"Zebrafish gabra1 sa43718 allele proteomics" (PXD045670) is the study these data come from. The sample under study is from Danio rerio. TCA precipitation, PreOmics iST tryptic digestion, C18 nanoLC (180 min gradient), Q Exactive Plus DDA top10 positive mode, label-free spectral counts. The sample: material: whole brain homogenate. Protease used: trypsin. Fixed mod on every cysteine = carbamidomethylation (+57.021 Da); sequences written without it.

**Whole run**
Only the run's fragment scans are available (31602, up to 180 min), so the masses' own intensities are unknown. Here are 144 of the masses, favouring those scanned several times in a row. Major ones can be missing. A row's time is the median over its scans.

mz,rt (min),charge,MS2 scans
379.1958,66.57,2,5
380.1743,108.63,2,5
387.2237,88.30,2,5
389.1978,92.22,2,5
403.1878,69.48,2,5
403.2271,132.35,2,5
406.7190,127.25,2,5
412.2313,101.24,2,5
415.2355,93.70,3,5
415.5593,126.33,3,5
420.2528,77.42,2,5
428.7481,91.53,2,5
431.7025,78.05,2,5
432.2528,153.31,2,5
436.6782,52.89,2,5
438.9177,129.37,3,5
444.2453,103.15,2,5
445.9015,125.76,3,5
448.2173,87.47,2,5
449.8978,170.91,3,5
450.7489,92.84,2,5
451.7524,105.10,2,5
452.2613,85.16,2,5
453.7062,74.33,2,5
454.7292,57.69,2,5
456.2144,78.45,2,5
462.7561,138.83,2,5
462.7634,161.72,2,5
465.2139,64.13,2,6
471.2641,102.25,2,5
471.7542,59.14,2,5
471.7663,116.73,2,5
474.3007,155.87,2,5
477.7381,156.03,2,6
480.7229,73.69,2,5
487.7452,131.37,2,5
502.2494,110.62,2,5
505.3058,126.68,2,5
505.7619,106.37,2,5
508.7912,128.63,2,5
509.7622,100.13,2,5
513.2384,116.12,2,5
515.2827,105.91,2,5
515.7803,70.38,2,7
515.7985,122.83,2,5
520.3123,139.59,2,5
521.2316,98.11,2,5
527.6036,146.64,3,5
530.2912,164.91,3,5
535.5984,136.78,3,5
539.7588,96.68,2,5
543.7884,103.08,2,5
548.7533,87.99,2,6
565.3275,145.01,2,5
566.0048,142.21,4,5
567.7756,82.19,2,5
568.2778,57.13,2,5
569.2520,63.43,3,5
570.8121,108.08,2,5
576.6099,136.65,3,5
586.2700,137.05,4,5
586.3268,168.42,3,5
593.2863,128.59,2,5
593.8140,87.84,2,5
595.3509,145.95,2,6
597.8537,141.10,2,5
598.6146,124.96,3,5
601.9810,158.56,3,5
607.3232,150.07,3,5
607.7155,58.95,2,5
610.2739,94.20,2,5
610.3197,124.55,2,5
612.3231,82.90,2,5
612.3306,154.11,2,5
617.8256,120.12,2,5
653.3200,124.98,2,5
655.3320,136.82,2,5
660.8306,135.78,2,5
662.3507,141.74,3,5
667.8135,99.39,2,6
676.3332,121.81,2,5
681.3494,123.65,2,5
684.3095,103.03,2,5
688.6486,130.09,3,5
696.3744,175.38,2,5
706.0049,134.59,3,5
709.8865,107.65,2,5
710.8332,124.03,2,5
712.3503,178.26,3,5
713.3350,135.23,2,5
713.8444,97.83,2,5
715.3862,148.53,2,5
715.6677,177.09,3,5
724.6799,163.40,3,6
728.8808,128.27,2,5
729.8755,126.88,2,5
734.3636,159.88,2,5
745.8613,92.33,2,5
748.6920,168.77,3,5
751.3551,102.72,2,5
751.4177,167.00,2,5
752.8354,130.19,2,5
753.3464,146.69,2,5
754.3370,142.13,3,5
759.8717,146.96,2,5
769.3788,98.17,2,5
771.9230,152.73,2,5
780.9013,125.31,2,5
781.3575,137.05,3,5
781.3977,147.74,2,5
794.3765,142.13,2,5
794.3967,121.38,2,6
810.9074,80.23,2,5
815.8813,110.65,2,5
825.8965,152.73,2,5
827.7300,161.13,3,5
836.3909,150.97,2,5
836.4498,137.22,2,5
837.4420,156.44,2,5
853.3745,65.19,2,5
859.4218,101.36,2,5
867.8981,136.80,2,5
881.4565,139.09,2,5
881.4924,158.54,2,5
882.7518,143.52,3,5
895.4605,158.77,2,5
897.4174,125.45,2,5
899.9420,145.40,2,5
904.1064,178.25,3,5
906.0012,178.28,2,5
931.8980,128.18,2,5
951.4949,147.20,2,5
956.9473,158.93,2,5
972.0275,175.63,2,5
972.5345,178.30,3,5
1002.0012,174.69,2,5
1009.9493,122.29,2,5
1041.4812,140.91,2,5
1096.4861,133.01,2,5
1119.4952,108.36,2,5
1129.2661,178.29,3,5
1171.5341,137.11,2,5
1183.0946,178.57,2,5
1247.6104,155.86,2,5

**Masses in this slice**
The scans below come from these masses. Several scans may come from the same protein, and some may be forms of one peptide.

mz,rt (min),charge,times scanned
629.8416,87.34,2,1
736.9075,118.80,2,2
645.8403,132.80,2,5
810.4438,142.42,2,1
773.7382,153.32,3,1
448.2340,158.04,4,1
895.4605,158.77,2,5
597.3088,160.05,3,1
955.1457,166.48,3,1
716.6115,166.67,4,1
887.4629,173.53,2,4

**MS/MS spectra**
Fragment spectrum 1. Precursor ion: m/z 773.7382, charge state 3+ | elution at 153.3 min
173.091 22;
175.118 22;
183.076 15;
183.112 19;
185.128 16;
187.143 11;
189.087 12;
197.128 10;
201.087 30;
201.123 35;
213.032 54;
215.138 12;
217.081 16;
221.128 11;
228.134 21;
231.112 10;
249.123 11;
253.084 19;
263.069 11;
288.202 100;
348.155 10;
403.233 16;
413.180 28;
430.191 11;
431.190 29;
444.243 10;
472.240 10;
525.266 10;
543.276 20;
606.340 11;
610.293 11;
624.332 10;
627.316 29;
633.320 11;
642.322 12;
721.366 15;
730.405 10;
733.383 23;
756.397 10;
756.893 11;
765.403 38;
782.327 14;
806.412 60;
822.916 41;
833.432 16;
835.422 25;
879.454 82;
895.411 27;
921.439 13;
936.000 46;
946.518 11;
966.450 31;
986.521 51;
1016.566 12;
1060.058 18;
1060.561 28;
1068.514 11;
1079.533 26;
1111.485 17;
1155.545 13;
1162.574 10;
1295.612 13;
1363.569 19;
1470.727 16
Matched peaks: 175.118 = y1 +R; 288.202 = y2 +L; 403.233 = y3 +D; 733.383 = y6 +SKD; 1016.566 = y9 +GII; 765.403 = y13++; 822.916 = y14++ +D; 879.454 = y15++ +I; 936.000 = y16++ +I; 986.521 = y17++ +T; 1060.058 = y18++ +F; 201.087 = b2 +EA; 348.155 = b3 +F; 756.397 = y13-H2O++; 756.893 = y13-NH3++; 183.076 = b2-H2O; 431.190 = b4-H2O; 173.091 = a2; 183.112 = IS-H2O internal; 187.143 = TI-CO internal; 197.128 = TI-H2O internal; 201.123 = IS internal; 215.138 = TI internal; 221.128 = FT-CO internal; 231.112 = FT-H2O internal; 249.123 = FT internal; 444.243 = ISKD internal; 472.240 = KDDL internal; 1060.561 = y18++ iso1
Putative peptide: EAFTIIDQNRDGIISKDDLR, secure
From: Myosin regulatory light chain 2, skeletal muscle isoform A (mylpfa, O93409) (or a close relative)
Looks chimeric with: GAVYSFDPVGSYQR (2+), giving 228.134 = b3; 610.293 = y5; 806.412 = y7; 921.439 = y8; 1068.514 = y9; 1155.545 = y10

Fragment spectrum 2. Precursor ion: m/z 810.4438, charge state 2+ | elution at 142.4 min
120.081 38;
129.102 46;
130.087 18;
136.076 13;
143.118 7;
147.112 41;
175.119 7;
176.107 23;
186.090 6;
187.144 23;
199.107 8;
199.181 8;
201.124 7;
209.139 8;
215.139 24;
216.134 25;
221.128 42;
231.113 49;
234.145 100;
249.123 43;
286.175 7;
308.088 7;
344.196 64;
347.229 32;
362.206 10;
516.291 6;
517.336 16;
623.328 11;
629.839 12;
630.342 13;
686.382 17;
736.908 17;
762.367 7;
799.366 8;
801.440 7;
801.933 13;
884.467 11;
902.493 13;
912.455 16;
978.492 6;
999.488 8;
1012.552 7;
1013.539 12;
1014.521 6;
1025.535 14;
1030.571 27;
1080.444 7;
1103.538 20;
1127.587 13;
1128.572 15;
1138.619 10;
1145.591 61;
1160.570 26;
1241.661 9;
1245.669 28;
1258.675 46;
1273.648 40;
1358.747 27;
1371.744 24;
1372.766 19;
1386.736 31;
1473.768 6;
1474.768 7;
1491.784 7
Matched peaks: 147.112 = y1 +K; 234.145 = y2 +S; 347.229 = y3 +I; 517.336 = y5 +GI; 1030.571 = y9; 1145.591 = y10 +D; 1258.675 = y11 +I; 629.839 = y11++; 1371.744 = y12 +I; 686.382 = y12++; 736.908 = y13++ +T; 249.123 = b2 +FT; 362.206 = b3 +I; 1103.538 = b9; 1160.570 = b10 +G; 1273.648 = b11 +I; 1386.736 = b12 +I; 1473.768 = b13 +S; 129.102 = y1-H2O; 130.087 = y1-NH3; 216.134 = y2-H2O; 1012.552 = y9-H2O; 1013.539 = y9-NH3; 1127.587 = y10-H2O; 1128.572 = y10-NH3; 231.113 = b2-H2O; 344.196 = b3-H2O; 221.128 = a2; 1358.747 = a12; 801.440 = precursor-H2O++; 801.933 = precursor-NH3++; 187.144 = TI-CO internal; 201.124 = IS internal; 215.139 = TI internal; 120.081 = F immonium; 630.342 = y11++ iso1; 1474.768 = b13 iso1
Putative peptide: FTIIDQNRDGIISK, secure
From: Myosin regulatory light chain 2, skeletal muscle isoform A (mylpfa, O93409) (or a close relative)

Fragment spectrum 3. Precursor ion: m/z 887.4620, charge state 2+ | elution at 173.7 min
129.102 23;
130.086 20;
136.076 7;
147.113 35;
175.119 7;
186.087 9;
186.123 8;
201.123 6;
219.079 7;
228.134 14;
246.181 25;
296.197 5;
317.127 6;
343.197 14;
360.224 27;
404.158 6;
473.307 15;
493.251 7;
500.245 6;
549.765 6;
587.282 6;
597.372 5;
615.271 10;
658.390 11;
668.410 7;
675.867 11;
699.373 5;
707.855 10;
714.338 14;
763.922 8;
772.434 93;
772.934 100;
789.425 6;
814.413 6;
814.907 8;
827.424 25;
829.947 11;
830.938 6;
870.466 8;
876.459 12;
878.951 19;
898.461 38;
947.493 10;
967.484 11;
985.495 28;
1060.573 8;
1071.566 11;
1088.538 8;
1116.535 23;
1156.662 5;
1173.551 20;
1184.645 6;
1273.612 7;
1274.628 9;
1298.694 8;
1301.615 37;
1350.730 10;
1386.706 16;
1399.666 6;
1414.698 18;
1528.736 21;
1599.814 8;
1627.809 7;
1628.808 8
Matched peaks: 147.113 = y1 +K; 246.181 = y2 +V; 360.224 = y3 +N; 473.307 = y4 +L; 658.390 = y6 +GQ; 789.425 = y7 +M; 876.459 = y8 +S; 947.493 = y9 +A; 1060.573 = y10 +L; 772.434 = y14++; 829.947 = y15++ +D; 500.245 = b4; 615.271 = b5 +D; 714.338 = b6 +V; 827.424 = b7 +L; 898.461 = b8 +A; 985.495 = b9 +S; 493.251 = b9++; 1116.535 = b10 +M; 1173.551 = b11 +G; 587.282 = b11++; 1301.615 = b12 +Q; 1414.698 = b13 +L; 707.855 = b13++; 1528.736 = b14 +N; 1627.809 = b15 +V; 814.413 = b15++; 129.102 = y1-H2O; 130.086 = y1-NH3; 343.197 = y3-NH3; 763.922 = y14-NH3++; 967.484 = b9-H2O; 549.765 = b10-H2O++; 870.466 = a8; 1088.538 = a10; 1273.612 = a12; 1386.706 = a13; 1599.814 = a15; 878.951 = precursor-NH3++; 186.087 = GQ internal; 219.079 = SM internal; 228.134 = LN internal; 317.127 = MGQ internal; 404.158 = SMGQ internal; 772.934 = y14++ iso1; 1628.808 = b15 iso1
Putative peptide: DDLRDVLASMGQLNVK, secure
From: Myosin regulatory light chain 2, skeletal muscle isoform A (mylpfa, O93409)

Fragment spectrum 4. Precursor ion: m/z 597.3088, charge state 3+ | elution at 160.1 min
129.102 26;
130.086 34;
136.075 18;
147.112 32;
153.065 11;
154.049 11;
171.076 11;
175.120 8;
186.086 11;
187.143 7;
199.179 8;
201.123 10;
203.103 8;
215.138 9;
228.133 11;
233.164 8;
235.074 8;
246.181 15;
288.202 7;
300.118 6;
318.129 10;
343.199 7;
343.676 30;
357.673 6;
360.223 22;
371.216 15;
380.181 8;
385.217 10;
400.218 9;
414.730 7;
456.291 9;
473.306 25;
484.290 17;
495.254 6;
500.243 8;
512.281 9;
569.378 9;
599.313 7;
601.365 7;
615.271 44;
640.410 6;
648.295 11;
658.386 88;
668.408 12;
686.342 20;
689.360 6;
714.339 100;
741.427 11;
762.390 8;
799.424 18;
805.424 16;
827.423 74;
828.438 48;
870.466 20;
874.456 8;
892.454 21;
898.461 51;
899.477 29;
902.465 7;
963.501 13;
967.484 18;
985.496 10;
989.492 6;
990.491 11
Against scan 3, the neutral mass is about 16.00 Da heavier. The peaks in common include that scan's b7, b8, b9, y1, y2, y3, y4 and y6. Shifted by that mass: scan 3's y7 to 805.424, y8 to 892.454.
Matched peaks: 147.112 = y1 +K; 246.181 = y2 +V; 360.223 = y3 +N; 473.306 = y4 +L; 601.365 = y5 +Q; 658.386 = y6 +G; 805.424 = y7 +M[+15.9949]; 892.454 = y8 +S; 500.243 = b4; 615.271 = b5 +D; 714.339 = b6 +V; 357.673 = b6++; 827.423 = b7 +L; 898.461 = b8 +A; 985.496 = b9 +S; 129.102 = y1-H2O; 130.086 = y1-NH3; 343.199 = y3-NH3; 741.427 = y7-CH4SO; 967.484 = b9-H2O; 686.342 = a6; 799.424 = a7; 870.466 = a8; 186.086 = GQ internal; 228.133 = LN internal; 235.074 = SM[+15.9949] internal; 385.217 = DLR internal; 484.290 = LRDV internal
Putative peptide: DDLRDVLASM[+15.9949]GQLNVK, secure
From: Myosin regulatory light chain 2, skeletal muscle isoform A (mylpfa, O93409)

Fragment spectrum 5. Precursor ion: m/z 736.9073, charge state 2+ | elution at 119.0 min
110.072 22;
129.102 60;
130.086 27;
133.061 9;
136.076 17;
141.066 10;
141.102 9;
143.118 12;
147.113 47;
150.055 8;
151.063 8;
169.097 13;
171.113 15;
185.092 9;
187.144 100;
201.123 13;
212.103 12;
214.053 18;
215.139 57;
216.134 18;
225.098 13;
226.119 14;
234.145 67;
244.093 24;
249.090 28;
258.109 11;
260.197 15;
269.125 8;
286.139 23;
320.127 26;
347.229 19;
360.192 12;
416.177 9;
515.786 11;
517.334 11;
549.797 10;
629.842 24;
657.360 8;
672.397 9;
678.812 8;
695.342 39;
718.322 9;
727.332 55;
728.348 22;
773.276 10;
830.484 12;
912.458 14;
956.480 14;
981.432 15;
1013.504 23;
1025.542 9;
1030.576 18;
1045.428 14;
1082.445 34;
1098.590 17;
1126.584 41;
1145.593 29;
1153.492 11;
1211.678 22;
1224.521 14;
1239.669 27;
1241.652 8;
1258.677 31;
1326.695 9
Compared with scan 2, the neutral mass is about 147.07 Da lighter. Recurring here: scan 2's y1, y2, y3, y5, y10, y11 and y11++. Shifted by that mass: that scan's b3 to 215.139 (b2 here), b9 to 956.480 (b8 here), b10 to 1013.504 (b9 here), b11 to 1126.584 (b10 here), b12 to 1239.669 (b11 here).
Matched peaks: 147.113 = y1 +K; 234.145 = y2 +S; 347.229 = y3 +I; 517.334 = y5 +GI; 515.786 = y9++; 1145.593 = y10 +D; 1258.677 = y11 +I; 629.842 = y11++; 215.139 = b2 +TI; 956.480 = b8; 1013.504 = b9 +G; 1126.584 = b10 +I; 1239.669 = b11 +I; 1326.695 = b12 +S; 129.102 = y1-H2O; 130.086 = y1-NH3; 216.134 = y2-H2O; 1241.652 = y11-NH3; 187.144 = a2; 1098.590 = a10; 1211.678 = a11; 143.118 = GI-CO internal; 171.113 = GI internal; 201.123 = IS internal; 244.093 = DQ internal; 286.139 = DGI internal
Putative peptide: TIIDQNRDGIISK, secure
From: Myosin regulatory light chain 2, skeletal muscle isoform A (mylpfa, O93409) (or a close relative)

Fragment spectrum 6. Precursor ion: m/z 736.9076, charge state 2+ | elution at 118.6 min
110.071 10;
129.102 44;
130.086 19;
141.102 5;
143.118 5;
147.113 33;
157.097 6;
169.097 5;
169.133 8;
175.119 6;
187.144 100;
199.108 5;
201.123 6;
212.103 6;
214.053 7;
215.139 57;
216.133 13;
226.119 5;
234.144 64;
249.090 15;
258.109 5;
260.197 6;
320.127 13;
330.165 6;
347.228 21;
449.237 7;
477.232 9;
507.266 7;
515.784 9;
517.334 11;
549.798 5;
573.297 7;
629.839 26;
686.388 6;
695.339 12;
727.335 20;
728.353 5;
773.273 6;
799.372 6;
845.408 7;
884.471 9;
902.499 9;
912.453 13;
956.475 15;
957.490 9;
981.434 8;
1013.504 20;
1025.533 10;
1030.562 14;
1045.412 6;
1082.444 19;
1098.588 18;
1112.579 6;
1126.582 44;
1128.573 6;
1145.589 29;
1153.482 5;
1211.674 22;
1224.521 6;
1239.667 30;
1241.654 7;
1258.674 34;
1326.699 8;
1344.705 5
The same precursor as scan 5 and at about the same time. Recurring here: that scan's y1, y2, y3, y5, y9++, y10, y11 and y11++.
Matched peaks: 147.113 = y1 +K; 234.144 = y2 +S; 347.228 = y3 +I; 517.334 = y5 +GI; 902.499 = y8 +NRD; 1030.562 = y9 +Q; 515.784 = y9++; 1145.589 = y10 +D; 573.297 = y10++; 1258.674 = y11 +I; 629.839 = y11++; 686.388 = y12++ +I; 215.139 = b2 +TI; 956.475 = b8; 1013.504 = b9 +G; 1126.582 = b10 +I; 1239.667 = b11 +I; 1326.699 = b12 +S; 129.102 = y1-H2O; 130.086 = y1-NH3; 216.133 = y2-H2O; 507.266 = y9-NH3++; 1241.654 = y11-NH3; 187.144 = a2; 1098.588 = a10; 1211.674 = a11; 201.123 = IS internal
Putative peptide: TIIDQNRDGIISK, secure
From: Myosin regulatory light chain 2, skeletal muscle isoform A (mylpfa, O93409) (or a close relative)

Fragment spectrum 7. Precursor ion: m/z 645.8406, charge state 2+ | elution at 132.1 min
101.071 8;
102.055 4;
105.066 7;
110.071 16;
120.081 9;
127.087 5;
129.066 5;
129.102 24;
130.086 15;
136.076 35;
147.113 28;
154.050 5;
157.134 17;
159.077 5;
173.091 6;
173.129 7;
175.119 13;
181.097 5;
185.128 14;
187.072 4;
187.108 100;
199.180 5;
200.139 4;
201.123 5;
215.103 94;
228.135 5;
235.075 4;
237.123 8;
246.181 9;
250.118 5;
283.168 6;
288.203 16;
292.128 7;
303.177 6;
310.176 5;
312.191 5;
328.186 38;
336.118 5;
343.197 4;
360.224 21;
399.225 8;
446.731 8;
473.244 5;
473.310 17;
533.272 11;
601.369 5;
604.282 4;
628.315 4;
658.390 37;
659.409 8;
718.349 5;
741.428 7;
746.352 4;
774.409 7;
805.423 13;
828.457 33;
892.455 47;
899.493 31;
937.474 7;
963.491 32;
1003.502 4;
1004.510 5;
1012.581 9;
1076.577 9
Compared with scan 4, this peptide measures about 499.24 Da lighter. Recurring here: that scan's y1, y2, y3, y4, y5, y6, y7 and y8. Shifted by that mass: that scan's b6 to 215.103 (b2 here), b7 to 328.186 (b3 here), b8 to 399.225 (b4 here).
Matched peaks: 147.113 = y1 +K; 246.181 = y2 +V; 360.224 = y3 +N; 473.310 = y4 +L; 601.369 = y5 +Q; 658.390 = y6 +G; 805.423 = y7 +M[+15.9949]; 892.455 = y8 +S; 446.731 = y8++; 963.491 = y9 +A; 1076.577 = y10 +L; 215.103 = b2 +DV; 328.186 = b3 +L; 399.225 = b4 +A; 129.102 = y1-H2O; 130.086 = y1-NH3; 343.197 = y3-NH3; 741.428 = y7-CH4SO; 828.457 = y8-CH4SO; 899.493 = y9-CH4SO; 473.244 = y9-H2O++; 1012.581 = y10-CH4SO; 310.176 = b3-H2O; 187.108 = a2; 157.134 = LA-CO internal; 159.077 = AS internal; 185.128 = LA internal; 200.139 = LN-CO internal; 228.135 = LN internal; 235.075 = SM[+15.9949] internal; 101.071 = Q immonium
Putative peptide: DVLASM[+15.9949]GQLNVK, secure
From: Myosin regulatory light chain 2, skeletal muscle isoform A (mylpfa, O93409)

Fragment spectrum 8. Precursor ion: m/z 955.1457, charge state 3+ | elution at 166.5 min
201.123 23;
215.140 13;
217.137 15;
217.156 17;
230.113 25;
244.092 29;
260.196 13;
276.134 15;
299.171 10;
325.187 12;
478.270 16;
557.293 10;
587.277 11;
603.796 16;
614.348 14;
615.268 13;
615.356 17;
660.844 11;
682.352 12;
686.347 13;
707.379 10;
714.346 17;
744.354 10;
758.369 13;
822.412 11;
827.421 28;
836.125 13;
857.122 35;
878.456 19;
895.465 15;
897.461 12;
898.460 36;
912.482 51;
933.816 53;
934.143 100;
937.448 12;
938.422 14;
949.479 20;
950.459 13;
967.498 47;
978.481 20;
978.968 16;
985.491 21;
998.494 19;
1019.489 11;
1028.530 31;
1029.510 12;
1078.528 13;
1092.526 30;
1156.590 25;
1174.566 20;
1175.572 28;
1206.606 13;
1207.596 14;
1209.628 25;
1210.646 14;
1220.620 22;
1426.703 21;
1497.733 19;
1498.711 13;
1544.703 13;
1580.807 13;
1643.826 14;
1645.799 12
Against scan 4, this peptide measures about 1073.51 Da heavier. The peaks in common include scan 4's b5, b6, b7, b8 and b9. Shifted by that mass: scan 4's y1 to 1220.620 (y10 here).
Matched peaks: 260.196 = y2 +IK; 478.270 = y4 +AM[+15.9949]; 978.481 = y8; 1092.526 = y9 +N; 1220.620 = y10 +K; 878.456 = y23+++; 615.268 = b5; 714.346 = b6 +V; 827.421 = b7 +L; 898.460 = b8 +A; 985.491 = b9 +S; 1643.826 = b15; 822.412 = b15++; 1028.530 = y9-CH4SO; 967.498 = b9-H2O; 587.277 = a5; 686.347 = a6; 933.816 = precursor-CH4SO+++; 949.479 = precursor-NH3+++; 299.171 = GQL internal; 934.143 = precursor-CH4SO+++ iso1
Putative peptide: DDLRDVLASM[+15.9949]GQLNVKNEELEAM[+15.9949]IK, probable
From: Myosin regulatory light chain 2, skeletal muscle isoform A (mylpfa, O93409)

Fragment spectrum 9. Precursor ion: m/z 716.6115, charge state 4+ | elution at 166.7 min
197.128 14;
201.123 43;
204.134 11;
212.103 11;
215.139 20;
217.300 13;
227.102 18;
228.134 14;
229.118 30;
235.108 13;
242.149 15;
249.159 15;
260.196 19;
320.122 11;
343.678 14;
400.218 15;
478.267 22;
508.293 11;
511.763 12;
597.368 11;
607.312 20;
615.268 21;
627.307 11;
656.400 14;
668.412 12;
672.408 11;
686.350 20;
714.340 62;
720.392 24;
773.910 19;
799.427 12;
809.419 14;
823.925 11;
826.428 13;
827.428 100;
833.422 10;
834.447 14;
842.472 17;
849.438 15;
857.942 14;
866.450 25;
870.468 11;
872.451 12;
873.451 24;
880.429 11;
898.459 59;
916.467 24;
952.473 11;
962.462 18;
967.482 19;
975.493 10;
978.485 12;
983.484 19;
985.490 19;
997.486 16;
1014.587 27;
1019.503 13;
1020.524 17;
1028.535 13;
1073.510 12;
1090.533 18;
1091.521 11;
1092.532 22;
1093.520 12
Same neutral mass as scan 8, at another charge and at about the same time. The peaks in common include that scan's b6, b7, b8, b9, y2, y4, y8 and y9.
Matched peaks: 260.196 = y2 +IK; 478.267 = y4 +AM[+15.9949]; 607.312 = y5 +E; 720.392 = y6 +L; 849.438 = y7 +E; 978.485 = y8 +E; 1092.532 = y9 +N; 773.910 = y13++; 866.450 = y15++ +GQ; 983.484 = y17++ +SM[+15.9949]; 615.268 = b5; 714.340 = b6 +V; 827.428 = b7 +L; 898.459 = b8 +A; 985.490 = b9 +S; 656.400 = y6-CH4SO; 834.447 = y15-CH4SO++; 857.942 = y15-NH3++; 809.419 = b7-H2O; 967.482 = b9-H2O; 686.350 = a6; 799.427 = a7; 870.468 = a8; 201.123 = DL-CO internal; 228.134 = LN internal; 229.118 = DL internal; 242.149 = QL internal
Putative peptide: DDLRDVLASM[+15.9949]GQLNVKNEELEAM[+15.9949]IK, secure
From: Myosin regulatory light chain 2, skeletal muscle isoform A (mylpfa, O93409)

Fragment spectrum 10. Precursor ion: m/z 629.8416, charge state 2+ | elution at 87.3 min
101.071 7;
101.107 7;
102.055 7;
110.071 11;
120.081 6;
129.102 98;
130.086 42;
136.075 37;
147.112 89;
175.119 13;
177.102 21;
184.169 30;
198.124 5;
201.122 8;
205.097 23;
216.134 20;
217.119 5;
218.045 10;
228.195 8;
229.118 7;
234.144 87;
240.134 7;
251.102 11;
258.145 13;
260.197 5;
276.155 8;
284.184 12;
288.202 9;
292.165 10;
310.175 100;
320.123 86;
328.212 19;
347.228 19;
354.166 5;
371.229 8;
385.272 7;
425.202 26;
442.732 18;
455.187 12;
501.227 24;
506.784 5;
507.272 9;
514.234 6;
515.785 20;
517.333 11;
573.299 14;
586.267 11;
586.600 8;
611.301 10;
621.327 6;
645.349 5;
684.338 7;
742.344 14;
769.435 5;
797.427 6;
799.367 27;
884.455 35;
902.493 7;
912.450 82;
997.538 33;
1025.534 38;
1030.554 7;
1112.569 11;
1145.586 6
Relative to scan 5, this peptide measures about 214.13 Da lighter. Shared peaks include scan 5's y1, y2, y3, y5, y9++ and y10. Moved by the same mass: scan 5's b8 to 742.344 (b6 here), b9 to 799.367 (b7 here), b10 to 912.450 (b8 here), b11 to 1025.534 (b9 here), b12 to 1112.569 (b10 here).
Matched peaks: 147.112 = y1 +K; 234.144 = y2 +S; 347.228 = y3 +I; 517.333 = y5 +GI; 1030.554 = y9; 515.785 = y9++; 1145.586 = y10 +D; 573.299 = y10++; 229.118 = b2 +ID; 742.344 = b6; 799.367 = b7 +G; 912.450 = b8 +I; 1025.534 = b9 +I; 1112.569 = b10 +S; 129.102 = y1-H2O; 130.086 = y1-NH3; 216.134 = y2-H2O; 217.119 = y2-NH3; 506.784 = y9-H2O++; 507.272 = y9-NH3++; 201.122 = a2; 884.455 = a8; 997.538 = a9; 621.327 = precursor-NH3++; 371.229 = GIIS internal; 514.234 = DQNR internal; 101.071 = Q immonium; 101.107 = K immonium
Putative peptide: IDQNRDGIISK, secure
From: Myosin regulatory light chain 2, skeletal muscle isoform A (mylpfa, O93409) (or a close relative)

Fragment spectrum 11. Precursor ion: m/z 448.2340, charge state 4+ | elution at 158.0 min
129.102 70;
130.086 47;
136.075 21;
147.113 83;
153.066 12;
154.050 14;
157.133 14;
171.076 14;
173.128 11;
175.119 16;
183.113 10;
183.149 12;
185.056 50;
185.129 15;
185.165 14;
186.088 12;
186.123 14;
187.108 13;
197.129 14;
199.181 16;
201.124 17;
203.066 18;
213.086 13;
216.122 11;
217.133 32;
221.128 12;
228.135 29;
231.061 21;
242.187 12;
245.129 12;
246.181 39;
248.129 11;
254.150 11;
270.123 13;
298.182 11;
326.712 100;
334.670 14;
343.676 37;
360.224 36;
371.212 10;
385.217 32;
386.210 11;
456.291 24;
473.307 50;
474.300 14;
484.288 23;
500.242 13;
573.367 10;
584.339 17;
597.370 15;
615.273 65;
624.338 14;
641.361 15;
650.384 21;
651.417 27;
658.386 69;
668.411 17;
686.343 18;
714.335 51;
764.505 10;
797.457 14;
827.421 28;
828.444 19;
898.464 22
Same neutral mass as scan 4, at another charge, but 2 min earlier. Recurring here: scan 4's b6, b7, b8, y1, y2, y3, y4 and y6.
Matched peaks: 147.113 = y1 +K; 246.181 = y2 +V; 360.224 = y3 +N; 473.307 = y4 +L; 658.386 = y6 +GQ; 231.061 = b2 +DD; 500.242 = b4 +LR; 615.273 = b5 +D; 714.335 = b6 +V; 827.421 = b7 +L; 898.464 = b8 +A; 129.102 = y1-H2O; 130.086 = y1-NH3; 584.339 = y5-NH3; 641.361 = y6-NH3; 203.066 = a2; 686.343 = a6; 385.217 = DLR internal; 484.288 = LRDV internal
Putative peptide: DDLRDVLASM[+15.9949]GQLNVK, secure
From: Myosin regulatory light chain 2, skeletal muscle isoform A (mylpfa, O93409)

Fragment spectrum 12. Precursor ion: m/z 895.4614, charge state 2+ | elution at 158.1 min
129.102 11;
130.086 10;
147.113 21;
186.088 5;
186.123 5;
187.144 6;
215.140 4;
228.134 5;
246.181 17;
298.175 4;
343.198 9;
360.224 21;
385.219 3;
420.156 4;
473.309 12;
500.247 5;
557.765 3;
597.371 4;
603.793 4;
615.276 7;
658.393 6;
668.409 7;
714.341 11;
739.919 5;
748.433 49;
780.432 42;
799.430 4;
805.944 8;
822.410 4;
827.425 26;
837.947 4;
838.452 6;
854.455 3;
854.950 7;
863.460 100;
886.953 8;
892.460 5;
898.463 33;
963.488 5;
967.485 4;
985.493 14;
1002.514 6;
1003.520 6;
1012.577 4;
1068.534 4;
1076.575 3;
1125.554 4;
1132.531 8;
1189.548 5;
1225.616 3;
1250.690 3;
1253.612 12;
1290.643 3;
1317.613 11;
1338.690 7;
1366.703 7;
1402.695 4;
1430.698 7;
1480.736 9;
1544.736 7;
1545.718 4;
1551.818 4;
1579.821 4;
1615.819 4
Same neutral mass as scan 11, at another charge and at about the same time. Shared peaks include scan 11's b6, b7, b8, y1, y2, y3, y4 and y6.
Matched peaks: 147.113 = y1 +K; 246.181 = y2 +V; 360.224 = y3 +N; 473.309 = y4 +L; 658.393 = y6 +GQ; 892.460 = y8 +SM[+15.9949]; 963.488 = y9 +A; 1076.575 = y10 +L; 780.432 = y14++; 837.947 = y15++ +D; 500.247 = b4; 615.276 = b5 +D; 714.341 = b6 +V; 827.425 = b7 +L; 898.463 = b8 +A; 985.493 = b9 +S; 1132.531 = b10 +M[+15.9949]; 1189.548 = b11 +G; 1317.613 = b12 +Q; 1430.698 = b13 +L; 1544.736 = b14 +N; 822.410 = b15++ +V; 129.102 = y1-H2O; 130.086 = y1-NH3; 343.198 = y3-NH3; 1012.577 = y10-CH4SO; 748.433 = y14-CH4SO++; 805.944 = y15-CH4SO++; 967.485 = b9-H2O; 1068.534 = b10-CH4SO; 557.765 = b10-H2O++; 1125.554 = b11-CH4SO; 1253.612 = b12-CH4SO; 1366.703 = b13-CH4SO; 1480.736 = b14-CH4SO; 799.430 = a7; 1402.695 = a13; 863.460 = precursor-CH4SO++; 886.953 = precursor-NH3++; 186.088 = GQ internal; 228.134 = LN internal; 385.219 = DLR internal; 420.156 = SM[+15.9949]GQ internal; 838.452 = y15++ iso1
Putative peptide: DDLRDVLASM[+15.9949]GQLNVK, secure
From: Myosin regulatory light chain 2, skeletal muscle isoform A (mylpfa, O93409)

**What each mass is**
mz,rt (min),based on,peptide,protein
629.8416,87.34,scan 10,IDQNRDGIISK,mylpfa (or a close relative)
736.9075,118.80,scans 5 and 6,TIIDQNRDGIISK,mylpfa (or a close relative)
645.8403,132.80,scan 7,DVLASM[+15.9949]GQLNVK,mylpfa
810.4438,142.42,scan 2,FTIIDQNRDGIISK,mylpfa (or a close relative)
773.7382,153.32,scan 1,EAFTIIDQNRDGIISKDDLR,mylpfa (or a close relative)
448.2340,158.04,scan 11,DDLRDVLASM[+15.9949]GQLNVK,mylpfa
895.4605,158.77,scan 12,DDLRDVLASM[+15.9949]GQLNVK,mylpfa
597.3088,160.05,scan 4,DDLRDVLASM[+15.9949]GQLNVK,mylpfa
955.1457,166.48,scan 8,DDLRDVLASM[+15.9949]GQLNVKNEELEAM[+15.9949]IK,mylpfa
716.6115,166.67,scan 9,DDLRDVLASM[+15.9949]GQLNVKNEELEAM[+15.9949]IK,mylpfa
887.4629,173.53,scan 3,DDLRDVLASMGQLNVK,mylpfa

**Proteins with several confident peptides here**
- Scans 1, 2, 3, 4, 5, 6, 7, 8, 9, 10, 11 and 12: 7 peptides of Myosin regulatory light chain 2, skeletal muscle isoform A (mylpfa, O93409). These scans cover residues 33-73 of its 169 residues. 4 of the peptides could also come from a close relative.